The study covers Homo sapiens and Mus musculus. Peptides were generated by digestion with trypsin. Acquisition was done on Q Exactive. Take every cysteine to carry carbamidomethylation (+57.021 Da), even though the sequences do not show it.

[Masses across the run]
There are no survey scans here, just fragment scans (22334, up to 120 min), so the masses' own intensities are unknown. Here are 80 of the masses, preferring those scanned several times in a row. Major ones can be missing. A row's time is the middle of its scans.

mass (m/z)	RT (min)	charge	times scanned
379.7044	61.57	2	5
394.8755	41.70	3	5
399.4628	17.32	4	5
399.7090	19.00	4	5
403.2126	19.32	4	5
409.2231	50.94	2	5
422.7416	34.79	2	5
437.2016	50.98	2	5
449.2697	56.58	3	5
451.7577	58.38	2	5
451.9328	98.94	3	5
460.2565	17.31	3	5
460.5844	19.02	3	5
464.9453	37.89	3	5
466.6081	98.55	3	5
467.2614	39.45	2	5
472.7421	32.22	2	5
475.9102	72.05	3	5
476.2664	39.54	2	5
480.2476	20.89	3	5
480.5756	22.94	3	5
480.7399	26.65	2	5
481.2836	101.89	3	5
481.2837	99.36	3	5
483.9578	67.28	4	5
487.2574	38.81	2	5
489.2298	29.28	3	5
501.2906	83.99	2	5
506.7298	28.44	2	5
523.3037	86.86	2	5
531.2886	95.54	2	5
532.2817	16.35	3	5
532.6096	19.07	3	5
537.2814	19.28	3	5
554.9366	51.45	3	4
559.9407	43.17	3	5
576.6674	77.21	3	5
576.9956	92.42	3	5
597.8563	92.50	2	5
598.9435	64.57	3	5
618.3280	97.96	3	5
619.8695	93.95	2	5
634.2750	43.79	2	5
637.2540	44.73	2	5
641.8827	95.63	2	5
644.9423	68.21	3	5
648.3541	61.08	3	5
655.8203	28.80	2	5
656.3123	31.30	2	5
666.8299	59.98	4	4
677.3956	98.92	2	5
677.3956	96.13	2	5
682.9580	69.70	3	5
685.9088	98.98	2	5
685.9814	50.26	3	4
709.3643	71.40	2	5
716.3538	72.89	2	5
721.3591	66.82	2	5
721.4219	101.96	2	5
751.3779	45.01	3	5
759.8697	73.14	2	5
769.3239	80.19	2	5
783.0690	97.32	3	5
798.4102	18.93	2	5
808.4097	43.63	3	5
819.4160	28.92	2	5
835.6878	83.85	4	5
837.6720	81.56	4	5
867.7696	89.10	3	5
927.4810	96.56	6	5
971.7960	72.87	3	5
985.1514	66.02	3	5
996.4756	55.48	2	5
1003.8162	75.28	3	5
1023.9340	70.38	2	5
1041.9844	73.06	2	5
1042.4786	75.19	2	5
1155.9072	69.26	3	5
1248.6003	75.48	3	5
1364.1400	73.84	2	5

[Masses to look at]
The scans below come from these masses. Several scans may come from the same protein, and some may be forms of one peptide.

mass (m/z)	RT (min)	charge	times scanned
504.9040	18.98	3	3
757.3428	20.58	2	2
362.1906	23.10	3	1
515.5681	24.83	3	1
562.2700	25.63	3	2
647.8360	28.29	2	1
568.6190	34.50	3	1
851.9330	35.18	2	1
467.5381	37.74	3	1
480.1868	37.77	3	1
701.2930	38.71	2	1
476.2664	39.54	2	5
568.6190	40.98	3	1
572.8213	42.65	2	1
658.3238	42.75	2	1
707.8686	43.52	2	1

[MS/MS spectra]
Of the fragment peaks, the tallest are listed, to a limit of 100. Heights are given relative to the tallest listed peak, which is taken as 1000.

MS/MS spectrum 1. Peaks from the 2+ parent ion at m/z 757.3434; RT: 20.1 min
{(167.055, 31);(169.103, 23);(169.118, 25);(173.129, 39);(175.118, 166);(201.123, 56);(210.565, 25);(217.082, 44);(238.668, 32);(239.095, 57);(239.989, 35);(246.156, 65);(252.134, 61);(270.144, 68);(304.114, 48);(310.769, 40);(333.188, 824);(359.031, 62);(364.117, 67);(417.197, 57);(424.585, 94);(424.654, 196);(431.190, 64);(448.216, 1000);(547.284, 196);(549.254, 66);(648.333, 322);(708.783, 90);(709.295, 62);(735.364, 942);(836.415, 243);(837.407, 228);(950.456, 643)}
Top candidate: LSSEM(ox)NTSTVN(deam)SAR
Match confidence: 0.98
Close rivals: none in contention
Identified fragments: {"y4": 448.216, "y7": 735.364, "y3": 333.188, "y9": 950.456, "y6": 648.333, "y8": 836.415, "y5": 547.284, "y1": 175.118, "b3-H2O": 270.144, "internal SEM(ox)": 364.117, "y10++": 549.254, "y2": 246.156, "y4-NH3": 431.190, "b4": 417.197, "b2": 201.123, "internal SSE": 304.114, "internal SE": 217.082, "a2": 173.129}

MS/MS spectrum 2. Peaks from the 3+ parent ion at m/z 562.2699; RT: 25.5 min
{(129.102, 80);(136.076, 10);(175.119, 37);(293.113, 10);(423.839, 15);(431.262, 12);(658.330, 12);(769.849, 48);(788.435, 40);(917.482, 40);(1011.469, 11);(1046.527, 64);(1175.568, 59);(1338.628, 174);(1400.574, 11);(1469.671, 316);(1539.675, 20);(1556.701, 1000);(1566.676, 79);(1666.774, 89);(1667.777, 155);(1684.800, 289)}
Top candidate: KSMYEEEINETRR
Match confidence: 0.99
Close rivals: none in contention
Identified fragments: {"y12": 1556.701, "y11": 1469.671, "precursor": 1684.800, "y10": 1338.628, "y8": 1046.527, "y9": 1175.568, "y12-H2O++": 769.849, "y7": 917.482, "y6": 788.435, "y1": 175.119, "y12-NH3": 1539.675, "y5-NH3": 658.330, "internal YE": 293.113, "immonium Y": 136.076}

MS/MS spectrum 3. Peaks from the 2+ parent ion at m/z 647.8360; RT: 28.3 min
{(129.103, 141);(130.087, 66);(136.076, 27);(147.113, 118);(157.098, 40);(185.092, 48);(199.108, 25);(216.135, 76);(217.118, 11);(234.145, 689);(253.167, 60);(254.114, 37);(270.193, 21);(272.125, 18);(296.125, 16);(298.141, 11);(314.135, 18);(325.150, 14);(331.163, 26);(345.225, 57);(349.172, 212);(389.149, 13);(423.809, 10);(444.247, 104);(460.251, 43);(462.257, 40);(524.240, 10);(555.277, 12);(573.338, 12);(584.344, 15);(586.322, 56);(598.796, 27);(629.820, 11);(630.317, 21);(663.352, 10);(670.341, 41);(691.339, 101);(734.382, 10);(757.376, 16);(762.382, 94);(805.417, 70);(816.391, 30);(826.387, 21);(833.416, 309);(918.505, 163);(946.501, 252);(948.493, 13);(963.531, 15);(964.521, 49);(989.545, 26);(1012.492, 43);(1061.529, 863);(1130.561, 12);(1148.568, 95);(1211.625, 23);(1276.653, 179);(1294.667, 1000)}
Top candidate: LREYEAALN(deam)SK
Match confidence: 0.99
Close rivals: none in contention
Identified fragments: {"precursor": 1294.667, "b9": 1061.529, "y2": 234.145, "b7": 833.416, "b8": 946.501, "y3": 349.172, "a8": 918.505, "y1-H2O": 129.103, "y1": 147.113, "y4-H2O": 444.247, "b5": 691.339, "b10": 1148.568, "b6": 762.382, "y2-H2O": 216.135, "a7": 805.417, "y1-NH3": 130.087, "b2-NH3": 253.167, "y6-H2O": 586.322, "y4": 462.257, "internal EAA-H2O": 254.114, "b7-NH3": 816.391, "immonium Y": 136.076, "y3-H2O": 331.163, "b2": 270.193, "internal EAA": 272.125, "y2-NH3": 217.118, "a6": 734.382, "a5": 663.352}

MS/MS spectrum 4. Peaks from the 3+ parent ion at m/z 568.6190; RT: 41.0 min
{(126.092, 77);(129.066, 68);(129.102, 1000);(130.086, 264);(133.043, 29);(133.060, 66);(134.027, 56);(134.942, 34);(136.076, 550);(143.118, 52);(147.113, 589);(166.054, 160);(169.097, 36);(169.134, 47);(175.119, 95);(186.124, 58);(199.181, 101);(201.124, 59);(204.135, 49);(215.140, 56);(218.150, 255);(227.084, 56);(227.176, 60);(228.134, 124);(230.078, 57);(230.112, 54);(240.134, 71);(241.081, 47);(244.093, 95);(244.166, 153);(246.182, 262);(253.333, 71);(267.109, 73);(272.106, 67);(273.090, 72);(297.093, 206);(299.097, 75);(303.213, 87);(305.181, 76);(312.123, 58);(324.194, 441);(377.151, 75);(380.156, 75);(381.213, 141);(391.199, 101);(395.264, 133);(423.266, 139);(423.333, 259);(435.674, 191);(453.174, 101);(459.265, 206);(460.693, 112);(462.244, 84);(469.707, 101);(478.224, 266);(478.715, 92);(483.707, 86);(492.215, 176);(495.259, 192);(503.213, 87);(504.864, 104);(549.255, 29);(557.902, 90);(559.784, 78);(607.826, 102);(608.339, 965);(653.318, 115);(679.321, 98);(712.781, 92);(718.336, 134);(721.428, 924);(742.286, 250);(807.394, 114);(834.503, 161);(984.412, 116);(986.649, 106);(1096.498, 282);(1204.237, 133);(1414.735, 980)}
Top candidate: none found

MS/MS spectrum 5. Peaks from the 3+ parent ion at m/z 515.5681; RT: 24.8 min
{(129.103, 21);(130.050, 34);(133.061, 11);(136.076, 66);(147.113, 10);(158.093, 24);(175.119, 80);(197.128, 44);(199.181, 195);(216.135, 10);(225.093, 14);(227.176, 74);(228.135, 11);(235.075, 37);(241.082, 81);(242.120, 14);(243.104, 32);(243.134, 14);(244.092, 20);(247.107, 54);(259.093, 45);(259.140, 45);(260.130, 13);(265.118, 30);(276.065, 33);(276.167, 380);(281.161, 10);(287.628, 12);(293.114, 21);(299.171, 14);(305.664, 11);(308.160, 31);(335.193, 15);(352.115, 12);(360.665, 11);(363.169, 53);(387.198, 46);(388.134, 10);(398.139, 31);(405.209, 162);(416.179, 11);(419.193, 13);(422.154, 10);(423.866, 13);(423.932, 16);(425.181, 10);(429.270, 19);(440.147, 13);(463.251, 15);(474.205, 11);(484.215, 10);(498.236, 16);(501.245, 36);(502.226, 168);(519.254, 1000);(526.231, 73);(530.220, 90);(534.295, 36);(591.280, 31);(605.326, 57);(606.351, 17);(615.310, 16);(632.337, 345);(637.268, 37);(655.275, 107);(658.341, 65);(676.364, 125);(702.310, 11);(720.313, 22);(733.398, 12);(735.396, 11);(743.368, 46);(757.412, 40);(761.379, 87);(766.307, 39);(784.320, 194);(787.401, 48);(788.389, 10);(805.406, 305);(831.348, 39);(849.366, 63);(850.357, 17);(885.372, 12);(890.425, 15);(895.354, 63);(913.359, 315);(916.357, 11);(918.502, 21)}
Top candidate: KSM(ox)YEEEINETR
Match confidence: 0.99
Close rivals: none in contention
Identified fragments: {"y4": 519.254, "y2": 276.167, "y5": 632.337, "b7": 913.359, "b6": 784.320, "y4-NH3": 502.226, "y3": 405.209, "b5": 655.275, "y6": 761.379, "internal EE-H2O": 241.082, "y1": 175.119, "b4": 526.231, "immonium Y": 136.076, "b7-CH4SO": 849.366, "b7-H2O": 895.354, "b3": 363.169, "y6-H2O": 743.368, "y3-H2O": 387.198, "y2-NH3": 259.140, "internal EE": 259.093, "b6-H2O": 766.307, "b5-H2O": 637.268, "internal SM(ox)": 235.075, "y4-H2O": 501.245, "y5-NH3++": 308.160, "b5-CH4SO": 591.280, "internal SM(ox)Y": 398.139, "internal YE-CO": 265.118, "y1-NH3": 158.093, "internal YE": 293.114, "internal NE": 244.092, "a4": 498.236, "y5-NH3": 615.310, "y7": 890.425, "b3-CH4SO": 299.171, "internal EI": 243.134, "internal M(ox)YE": 440.147, "y4++": 260.130, "a7": 885.372, "internal IN": 228.135, "internal YEE": 422.154, "b2": 216.135, "internal EEE": 388.134}

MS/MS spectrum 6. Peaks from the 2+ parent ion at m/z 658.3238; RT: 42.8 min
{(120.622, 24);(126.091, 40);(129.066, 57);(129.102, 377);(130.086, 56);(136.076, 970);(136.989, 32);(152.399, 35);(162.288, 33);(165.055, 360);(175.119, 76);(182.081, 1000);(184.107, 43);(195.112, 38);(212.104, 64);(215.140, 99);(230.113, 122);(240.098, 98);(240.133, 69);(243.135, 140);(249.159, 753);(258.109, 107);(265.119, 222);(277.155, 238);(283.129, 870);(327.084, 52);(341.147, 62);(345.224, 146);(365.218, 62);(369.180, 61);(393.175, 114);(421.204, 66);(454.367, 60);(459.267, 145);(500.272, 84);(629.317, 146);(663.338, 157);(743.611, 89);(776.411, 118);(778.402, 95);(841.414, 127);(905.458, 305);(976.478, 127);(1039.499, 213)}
Top candidate: LYKEELEQTY
Match confidence: 0.99
Close rivals: none in contention
Identified fragments: {"y1": 182.081, "immonium Y": 136.076, "y2": 283.129, "a2": 249.159, "b7": 905.458, "b2": 277.155, "y2-H2O": 265.119, "y8": 1039.499, "b5": 663.338, "internal EL": 243.135, "internal QT": 230.113, "b6": 776.411, "y3-H2O": 393.175, "internal EQ": 258.109, "internal EL-CO": 215.140, "internal EQ-H2O": 240.098, "internal KEEL": 500.272, "internal QT-H2O": 212.104}

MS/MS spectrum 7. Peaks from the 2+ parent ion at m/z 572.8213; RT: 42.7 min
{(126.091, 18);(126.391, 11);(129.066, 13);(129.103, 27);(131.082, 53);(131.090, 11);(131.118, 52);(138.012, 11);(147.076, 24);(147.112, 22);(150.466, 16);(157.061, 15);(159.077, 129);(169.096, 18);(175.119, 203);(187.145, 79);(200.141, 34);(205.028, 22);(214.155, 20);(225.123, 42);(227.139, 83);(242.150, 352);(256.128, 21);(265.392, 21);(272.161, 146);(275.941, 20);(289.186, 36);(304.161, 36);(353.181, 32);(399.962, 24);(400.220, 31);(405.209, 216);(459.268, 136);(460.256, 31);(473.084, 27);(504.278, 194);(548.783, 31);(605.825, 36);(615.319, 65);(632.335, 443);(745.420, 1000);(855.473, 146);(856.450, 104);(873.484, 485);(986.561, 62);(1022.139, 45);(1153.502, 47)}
Top candidate: SALQLQVTER
Match confidence: 0.99
Close rivals: none in contention
Identified fragments: {"y6": 745.420, "y7": 873.484, "y5": 632.335, "internal LQ": 242.150, "y3": 405.209, "y1": 175.119, "y4": 504.278, "b3": 272.161, "y7-H2O": 855.473, "b2": 159.077, "y7-NH3": 856.450, "y8": 986.561, "a2": 131.082, "y2": 304.161, "b4": 400.220, "internal LQ-CO": 214.155}

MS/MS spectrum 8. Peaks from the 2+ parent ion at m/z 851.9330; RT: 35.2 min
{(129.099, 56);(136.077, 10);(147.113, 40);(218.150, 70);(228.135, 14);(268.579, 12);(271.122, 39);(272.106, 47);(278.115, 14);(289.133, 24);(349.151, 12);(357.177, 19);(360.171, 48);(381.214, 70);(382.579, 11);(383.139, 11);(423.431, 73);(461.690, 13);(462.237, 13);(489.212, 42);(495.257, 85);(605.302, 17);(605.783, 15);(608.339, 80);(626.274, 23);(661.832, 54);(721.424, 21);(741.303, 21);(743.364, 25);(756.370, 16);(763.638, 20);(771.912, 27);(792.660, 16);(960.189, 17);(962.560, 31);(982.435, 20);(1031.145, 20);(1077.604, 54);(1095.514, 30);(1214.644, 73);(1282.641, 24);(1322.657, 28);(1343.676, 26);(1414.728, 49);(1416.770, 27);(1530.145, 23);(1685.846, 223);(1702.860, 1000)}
Top candidate: CKAEHDQLLLNYAK
Match confidence: 0.99
Close rivals: none in contention
Identified fragments: {"precursor": 1702.860, "y4": 495.257, "y5": 608.339, "y10": 1214.644, "y3": 381.214, "y2": 218.150, "y9": 1077.604, "b11++": 661.832, "y12": 1414.728, "b3": 360.171, "b2-NH3": 272.106, "b4": 489.212, "y1": 147.113, "b2-H2O": 271.122, "y8": 962.560, "b9": 1095.514, "b11": 1322.657, "y13++": 771.912, "y11": 1343.676, "b12++": 743.364, "b2": 289.133, "b5": 626.274, "y6": 721.424, "b6": 741.303, "b8": 982.435, "internal DQL": 357.177, "internal LNYA": 462.237, "internal NYA": 349.151, "immonium Y": 136.077}

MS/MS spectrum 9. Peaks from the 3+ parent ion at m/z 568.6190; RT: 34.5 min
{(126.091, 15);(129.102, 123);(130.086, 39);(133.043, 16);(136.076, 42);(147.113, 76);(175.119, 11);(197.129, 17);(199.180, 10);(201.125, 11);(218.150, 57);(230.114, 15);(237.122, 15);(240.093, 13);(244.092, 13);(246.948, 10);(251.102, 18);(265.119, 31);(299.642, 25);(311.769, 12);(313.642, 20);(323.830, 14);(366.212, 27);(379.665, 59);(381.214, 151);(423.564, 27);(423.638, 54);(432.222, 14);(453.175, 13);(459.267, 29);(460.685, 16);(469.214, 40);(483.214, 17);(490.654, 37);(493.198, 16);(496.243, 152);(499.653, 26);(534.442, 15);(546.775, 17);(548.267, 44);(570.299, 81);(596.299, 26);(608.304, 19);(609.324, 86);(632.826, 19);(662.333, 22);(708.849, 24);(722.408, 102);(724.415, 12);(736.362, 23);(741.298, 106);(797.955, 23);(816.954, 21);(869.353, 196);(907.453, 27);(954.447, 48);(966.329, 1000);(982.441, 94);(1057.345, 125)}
Relative to scan 8, this peptide measures about 0.98 Da heavier. Recurring here: scan 8's b6, b8, y1, y2 and y3. Moved by the same mass: scan 8's y4 to 496.243, y5 to 609.324, y6 to 722.408.
Top candidate: CKAEHDQLLLN(deam)YAK
Match confidence: 0.99
Close rivals: none in contention
Identified fragments: {"b7": 869.353, "y4": 496.243, "y3": 381.214, "y1-H2O": 129.102, "b6": 741.298, "y6": 722.408, "b8": 982.441, "y5": 609.324, "y1": 147.113, "y2": 218.150, "a8": 954.447, "b9++": 548.267, "immonium Y": 136.076, "y1-NH3": 130.086, "b10-NH3++": 596.299, "b5++": 313.642, "b8-NH3++": 483.214, "a1": 133.043, "internal AEHD": 453.175, "y2-NH3": 201.125}

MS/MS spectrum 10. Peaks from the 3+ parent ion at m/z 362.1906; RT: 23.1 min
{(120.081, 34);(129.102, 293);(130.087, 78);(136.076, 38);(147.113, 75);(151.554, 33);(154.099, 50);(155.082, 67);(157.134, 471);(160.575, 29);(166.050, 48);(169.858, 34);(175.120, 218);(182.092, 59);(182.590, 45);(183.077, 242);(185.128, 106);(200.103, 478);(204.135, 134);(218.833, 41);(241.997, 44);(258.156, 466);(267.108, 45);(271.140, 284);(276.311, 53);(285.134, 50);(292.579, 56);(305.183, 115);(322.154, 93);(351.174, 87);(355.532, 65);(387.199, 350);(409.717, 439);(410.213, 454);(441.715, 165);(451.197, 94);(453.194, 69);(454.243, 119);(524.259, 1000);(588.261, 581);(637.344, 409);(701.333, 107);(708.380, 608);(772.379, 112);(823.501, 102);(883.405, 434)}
Top candidate: LAQALHEM(ox)R
Match confidence: 0.99
Close rivals: none in contention
Identified fragments: {"y4-CH4SO": 524.259, "y6-CH4SO": 708.380, "y4": 588.261, "a2": 157.134, "y2-CH4SO": 258.156, "y7-NH3": 883.405, "y5-CH4SO": 637.344, "y3-CH4SO": 387.199, "internal AQA": 271.140, "y1": 175.120, "y7-H2O++": 441.715, "y6": 772.379, "y5": 701.333, "b2": 185.128, "y3": 451.197, "y2": 322.154, "y5++": 351.174}

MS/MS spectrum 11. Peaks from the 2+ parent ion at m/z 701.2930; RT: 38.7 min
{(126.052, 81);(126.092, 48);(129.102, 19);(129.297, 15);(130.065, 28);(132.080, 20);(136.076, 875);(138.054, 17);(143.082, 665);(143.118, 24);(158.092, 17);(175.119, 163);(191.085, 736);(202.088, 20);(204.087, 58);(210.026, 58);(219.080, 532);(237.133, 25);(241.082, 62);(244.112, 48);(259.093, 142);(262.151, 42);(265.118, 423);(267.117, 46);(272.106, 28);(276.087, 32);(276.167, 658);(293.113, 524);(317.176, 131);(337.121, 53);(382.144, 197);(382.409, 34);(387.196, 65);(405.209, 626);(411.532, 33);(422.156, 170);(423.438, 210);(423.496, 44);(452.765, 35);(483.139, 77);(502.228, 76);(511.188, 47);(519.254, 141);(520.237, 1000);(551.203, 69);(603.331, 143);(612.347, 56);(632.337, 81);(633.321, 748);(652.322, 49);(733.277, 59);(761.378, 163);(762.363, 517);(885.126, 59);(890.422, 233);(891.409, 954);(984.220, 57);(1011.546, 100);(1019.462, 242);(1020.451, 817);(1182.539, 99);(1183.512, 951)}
Relative to scan 5, this peptide measures about 143.11 Da lighter. Shared peaks include scan 5's y1, y2 and y3.
Top candidate: SMYEEEIN(deam)ETR
Match confidence: 0.98
Close rivals: none in contention
Identified fragments: {"y4": 520.237, "y7": 891.409, "y9": 1183.512, "immonium Y": 136.076, "y8": 1020.451, "y5": 633.321, "a2": 191.085, "y2": 276.167, "y3": 405.209, "b2": 219.080, "internal YE": 293.113, "y6": 762.363, "internal YE-CO": 265.118, "b3": 382.144, "internal YEE": 422.156, "y1": 175.119, "internal EE": 259.093, "y4-H2O": 502.228, "internal YEEE": 551.203, "y3-H2O": 387.196, "internal EE-H2O": 241.082, "b4": 511.188, "y1-NH3": 158.092}

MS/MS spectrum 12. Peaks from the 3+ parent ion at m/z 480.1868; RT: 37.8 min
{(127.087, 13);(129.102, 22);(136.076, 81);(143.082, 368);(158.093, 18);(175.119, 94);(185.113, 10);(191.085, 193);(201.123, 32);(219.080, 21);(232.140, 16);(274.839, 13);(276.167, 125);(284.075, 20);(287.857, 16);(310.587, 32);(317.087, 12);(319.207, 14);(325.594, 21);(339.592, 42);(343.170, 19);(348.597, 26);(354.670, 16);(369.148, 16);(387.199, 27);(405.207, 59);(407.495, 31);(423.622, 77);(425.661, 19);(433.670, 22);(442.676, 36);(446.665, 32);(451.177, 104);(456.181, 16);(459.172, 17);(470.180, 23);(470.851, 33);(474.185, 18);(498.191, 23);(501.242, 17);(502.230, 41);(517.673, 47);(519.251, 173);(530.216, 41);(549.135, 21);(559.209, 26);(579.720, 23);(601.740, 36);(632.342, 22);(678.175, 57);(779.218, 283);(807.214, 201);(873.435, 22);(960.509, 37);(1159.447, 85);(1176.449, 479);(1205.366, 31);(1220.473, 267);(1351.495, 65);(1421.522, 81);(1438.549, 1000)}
Compared with scan 11, this peptide measures about 36.97 Da heavier. Recurring here: that scan's b2, y1, y2 and y3. Moved by the same mass: scan 11's y9 to 1220.473.
Top candidate: SMYEEEINETR + a calcium ion in place of two protons (+37.947 Da) (site open)
Match confidence: 0.90
Close rivals: none in contention
Identified fragments: {"precursor": 1438.549, "a6": 779.218, "y9": 1220.473, "b6": 807.214, "a2": 191.085, "y4": 519.251, "y2": 276.167, "y10+++": 451.177, "y1": 175.119, "immonium Y": 136.076, "y3": 405.207, "b5": 678.175, "y4-NH3": 502.230, "y9-H2O++": 601.740, "y9+++": 407.495, "y3-H2O": 387.199, "y5": 632.342, "b4": 549.135, "b2": 219.080, "precursor-H2O+++": 474.185, "y1-NH3": 158.093, "y4-H2O": 501.242}

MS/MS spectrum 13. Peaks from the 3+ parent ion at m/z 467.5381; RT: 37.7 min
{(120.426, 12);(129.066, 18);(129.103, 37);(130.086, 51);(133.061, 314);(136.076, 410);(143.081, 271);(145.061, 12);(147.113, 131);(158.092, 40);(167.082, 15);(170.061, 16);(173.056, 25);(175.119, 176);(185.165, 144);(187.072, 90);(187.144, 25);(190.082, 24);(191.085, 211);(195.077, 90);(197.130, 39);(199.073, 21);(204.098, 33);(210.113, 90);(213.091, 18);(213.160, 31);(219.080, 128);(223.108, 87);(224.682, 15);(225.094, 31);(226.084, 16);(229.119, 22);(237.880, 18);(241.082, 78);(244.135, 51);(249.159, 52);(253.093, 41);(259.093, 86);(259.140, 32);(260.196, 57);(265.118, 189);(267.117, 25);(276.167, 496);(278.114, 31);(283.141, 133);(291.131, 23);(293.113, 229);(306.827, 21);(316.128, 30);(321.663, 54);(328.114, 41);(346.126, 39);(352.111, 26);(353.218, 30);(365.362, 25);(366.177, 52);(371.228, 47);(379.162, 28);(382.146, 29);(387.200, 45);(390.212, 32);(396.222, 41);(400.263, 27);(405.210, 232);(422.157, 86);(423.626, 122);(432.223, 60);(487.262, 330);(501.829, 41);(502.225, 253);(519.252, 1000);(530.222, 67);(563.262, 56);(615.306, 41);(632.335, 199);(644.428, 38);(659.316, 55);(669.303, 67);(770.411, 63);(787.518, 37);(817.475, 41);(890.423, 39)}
Against scan 11, the neutral mass is about 0.98 Da lighter. The peaks in common include scan 11's b2, b3, y1, y2 and y3. Moved by the same mass: scan 11's y4 to 519.252, y5 to 632.335, y7 to 890.423.
Top candidate: SMYEEEINETR
Match confidence: 0.99
Close rivals: none in contention
Identified fragments: {"y4": 519.252, "y2": 276.167, "immonium Y": 136.076, "y4-NH3": 502.225, "y3": 405.210, "internal YE": 293.113, "a2": 191.085, "y5": 632.335, "internal YE-CO": 265.118, "y1": 175.119, "b2": 219.080, "internal YEE": 422.157, "internal EE": 259.093, "internal EE-H2O": 241.082, "y3-H2O": 387.200, "y5-NH3": 615.306, "y1-NH3": 158.092, "y7": 890.423, "y2-NH3": 259.140, "b3": 382.146}

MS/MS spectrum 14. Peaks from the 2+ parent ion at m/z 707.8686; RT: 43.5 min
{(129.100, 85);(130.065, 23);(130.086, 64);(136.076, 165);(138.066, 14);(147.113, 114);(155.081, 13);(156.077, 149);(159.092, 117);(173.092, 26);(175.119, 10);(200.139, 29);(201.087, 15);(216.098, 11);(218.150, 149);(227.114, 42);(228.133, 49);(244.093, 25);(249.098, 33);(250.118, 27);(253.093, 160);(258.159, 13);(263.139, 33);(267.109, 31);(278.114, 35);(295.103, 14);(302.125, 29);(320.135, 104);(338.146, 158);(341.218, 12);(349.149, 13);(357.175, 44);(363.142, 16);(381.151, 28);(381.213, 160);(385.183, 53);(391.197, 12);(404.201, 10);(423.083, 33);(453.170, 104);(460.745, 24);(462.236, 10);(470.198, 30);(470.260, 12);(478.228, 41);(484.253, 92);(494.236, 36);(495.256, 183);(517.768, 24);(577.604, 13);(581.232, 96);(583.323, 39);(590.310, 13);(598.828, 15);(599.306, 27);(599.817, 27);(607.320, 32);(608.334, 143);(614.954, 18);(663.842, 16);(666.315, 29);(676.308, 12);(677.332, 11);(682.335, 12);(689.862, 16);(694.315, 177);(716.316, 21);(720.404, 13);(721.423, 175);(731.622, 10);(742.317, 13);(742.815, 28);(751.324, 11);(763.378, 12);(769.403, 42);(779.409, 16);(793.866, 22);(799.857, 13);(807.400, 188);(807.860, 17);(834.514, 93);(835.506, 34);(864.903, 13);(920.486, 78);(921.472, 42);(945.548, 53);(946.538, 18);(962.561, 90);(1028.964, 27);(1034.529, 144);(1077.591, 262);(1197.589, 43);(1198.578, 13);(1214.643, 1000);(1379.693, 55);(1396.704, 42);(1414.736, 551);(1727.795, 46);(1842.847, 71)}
Relative to scan 8, this peptide measures about 288.13 Da lighter. Recurring here: that scan's y2, y3, y4, y5, y6, y8, y9 and y10. Moved by the same mass: that scan's b4 to 201.087 (b2 here), b5 to 338.146 (b3 here), b6 to 453.170 (b4 here), b8 to 694.315 (b6 here), b9 to 807.400 (b7 here).
Top candidate: AEHDQLLLNYAK
Match confidence: 0.99
Close rivals: none in contention
Identified fragments: {"y10": 1214.643, "precursor": 1414.736, "y9": 1077.591, "b7": 807.400, "y4": 495.256, "b6": 694.315, "y6": 721.423, "immonium Y": 136.076, "internal HD": 253.093, "y3": 381.213, "b3": 338.146, "y2": 218.150, "b9": 1034.529, "y5": 608.334, "y1": 147.113, "b3-H2O": 320.135, "b4": 453.170, "b5": 581.232, "y7": 834.514, "y8": 962.561, "b8": 920.486, "y1-NH3": 130.086, "y8-NH3": 945.548, "internal LN": 228.133, "internal DQL": 357.175, "b10": 1197.589, "y4-NH3": 478.228, "internal HDQL": 494.236, "internal NY": 278.114, "internal EH-H2O": 249.098, "internal EH": 267.109, "y2-H2O": 200.139, "internal HDQ": 381.151, "internal NY-CO": 250.118, "b10++": 599.306, "a2": 173.092, "internal DQ": 244.093, "b9++": 517.768, "b8++": 460.745, "a7": 779.409, "y11-NH3++": 663.842, "y10-H2O++": 598.828, "b2": 201.087, "internal NYA": 349.149, "internal LLN": 341.218, "internal LNY": 391.197, "internal DQLL": 470.260, "b6-H2O": 676.308, "internal DQ-CO": 216.098, "internal LNYA": 462.236, "b7++": 404.201}

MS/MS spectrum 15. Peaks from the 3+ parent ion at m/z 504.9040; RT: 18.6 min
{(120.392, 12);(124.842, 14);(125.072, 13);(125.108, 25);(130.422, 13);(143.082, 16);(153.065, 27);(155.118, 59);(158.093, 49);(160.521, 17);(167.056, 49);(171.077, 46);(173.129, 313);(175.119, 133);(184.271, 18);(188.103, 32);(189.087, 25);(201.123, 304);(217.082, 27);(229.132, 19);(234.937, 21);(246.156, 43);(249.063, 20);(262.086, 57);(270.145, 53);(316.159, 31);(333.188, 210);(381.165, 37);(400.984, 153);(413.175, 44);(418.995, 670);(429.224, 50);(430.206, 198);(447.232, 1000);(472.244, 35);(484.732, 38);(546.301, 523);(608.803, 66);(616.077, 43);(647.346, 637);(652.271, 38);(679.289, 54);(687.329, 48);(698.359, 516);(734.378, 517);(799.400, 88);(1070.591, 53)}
Relative to scan 1, this peptide measures about 0.98 Da lighter. Recurring here: that scan's b2, y1, y2 and y3. Shifted by that mass: scan 1's y4 to 447.232, y5 to 546.301, y6 to 647.346, y7 to 734.378.
Top candidate: LSSEM(ox)NTSTVNSAR
Match confidence: 0.99
Close rivals: none in contention
Identified fragments: {"y4": 447.232, "y6": 647.346, "y5": 546.301, "y7": 734.378, "a2": 173.129, "b2": 201.123, "y3": 333.188, "y4-NH3": 430.206, "y1": 175.119, "internal M(ox)N": 262.086, "b3-H2O": 270.145, "y4-H2O": 429.224, "y1-NH3": 158.093, "internal TS-H2O": 171.077, "y2": 246.156, "y3-NH3": 316.159, "internal SE": 217.082, "internal TS": 189.087, "y2-NH3": 229.132}

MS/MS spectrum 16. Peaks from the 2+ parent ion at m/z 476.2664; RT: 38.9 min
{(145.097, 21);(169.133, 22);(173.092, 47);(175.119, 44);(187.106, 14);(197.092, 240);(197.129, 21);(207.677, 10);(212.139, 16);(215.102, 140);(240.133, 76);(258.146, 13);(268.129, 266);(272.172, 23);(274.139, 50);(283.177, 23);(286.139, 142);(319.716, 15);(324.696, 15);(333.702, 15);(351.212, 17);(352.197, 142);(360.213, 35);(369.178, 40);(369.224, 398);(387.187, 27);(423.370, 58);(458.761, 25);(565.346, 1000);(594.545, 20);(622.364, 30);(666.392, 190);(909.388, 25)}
Top candidate: (ac)-ATATPVPPR
Match confidence: 0.99
Close rivals: none in contention
Identified fragments: {"y5": 565.346, "y3": 369.224, "b3-H2O": 268.129, "b2-H2O": 197.092, "y6": 666.392, "y3-NH3": 352.197, "b3": 286.139, "b2": 215.102, "internal TAT": 274.139, "internal TA": 173.092, "y1": 175.119, "b4-H2O": 369.178, "y7-H2O++": 360.213, "b4": 387.187, "y5++": 283.177, "y2": 272.172, "internal PV-CO": 169.133, "internal TA-CO": 145.097, "internal PV": 197.129, "y3-H2O": 351.212, "y6++": 333.702, "y6-H2O++": 324.696, "a2": 187.106, "a3": 258.146}

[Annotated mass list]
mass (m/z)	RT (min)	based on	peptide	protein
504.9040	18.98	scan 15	LSSEM(ox)NTSTVNSAR	LMNB1
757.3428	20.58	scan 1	LSSEM(ox)NTSTVN(deam)SAR	LMNB1
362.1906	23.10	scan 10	LAQALHEM(ox)R	LMNB1
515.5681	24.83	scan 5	KSM(ox)YEEEINETR	LMNB1
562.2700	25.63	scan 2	KSMYEEEINETRR	LMNB1
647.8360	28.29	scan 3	LREYEAALN(deam)SK	LMNB1
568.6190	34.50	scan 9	CKAEHDQLLLN(deam)YAK	LMNB1
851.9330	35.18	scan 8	CKAEHDQLLLNYAK	LMNB1
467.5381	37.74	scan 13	SMYEEEINETR	LMNB1
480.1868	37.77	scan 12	SMYEEEINETR and a calcium ion in place of two protons (+37.947 Da), position not fixed by the fragments	LMNB1
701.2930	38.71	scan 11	SMYEEEIN(deam)ETR	LMNB1
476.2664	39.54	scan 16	(ac)-ATATPVPPR	LMNB1
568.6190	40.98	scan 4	unlabelled	-
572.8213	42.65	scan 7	SALQLQVTER	LMNB1
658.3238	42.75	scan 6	LYKEELEQTY	LMNB1
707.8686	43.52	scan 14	AEHDQLLLNYAK	LMNB1

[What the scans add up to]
- Scans 1, 2, 3, 5, 6, 7, 8, 9, 10, 11, 12, 13, 14, 15 and 16: 11 peptides of Lamin-B1 (LMNB1, P20700). These scans cover residues 2-10, 58-67, 110-123, 135-145, 209-221, 242-250, 259-268 and 277-290 of its 586 residues.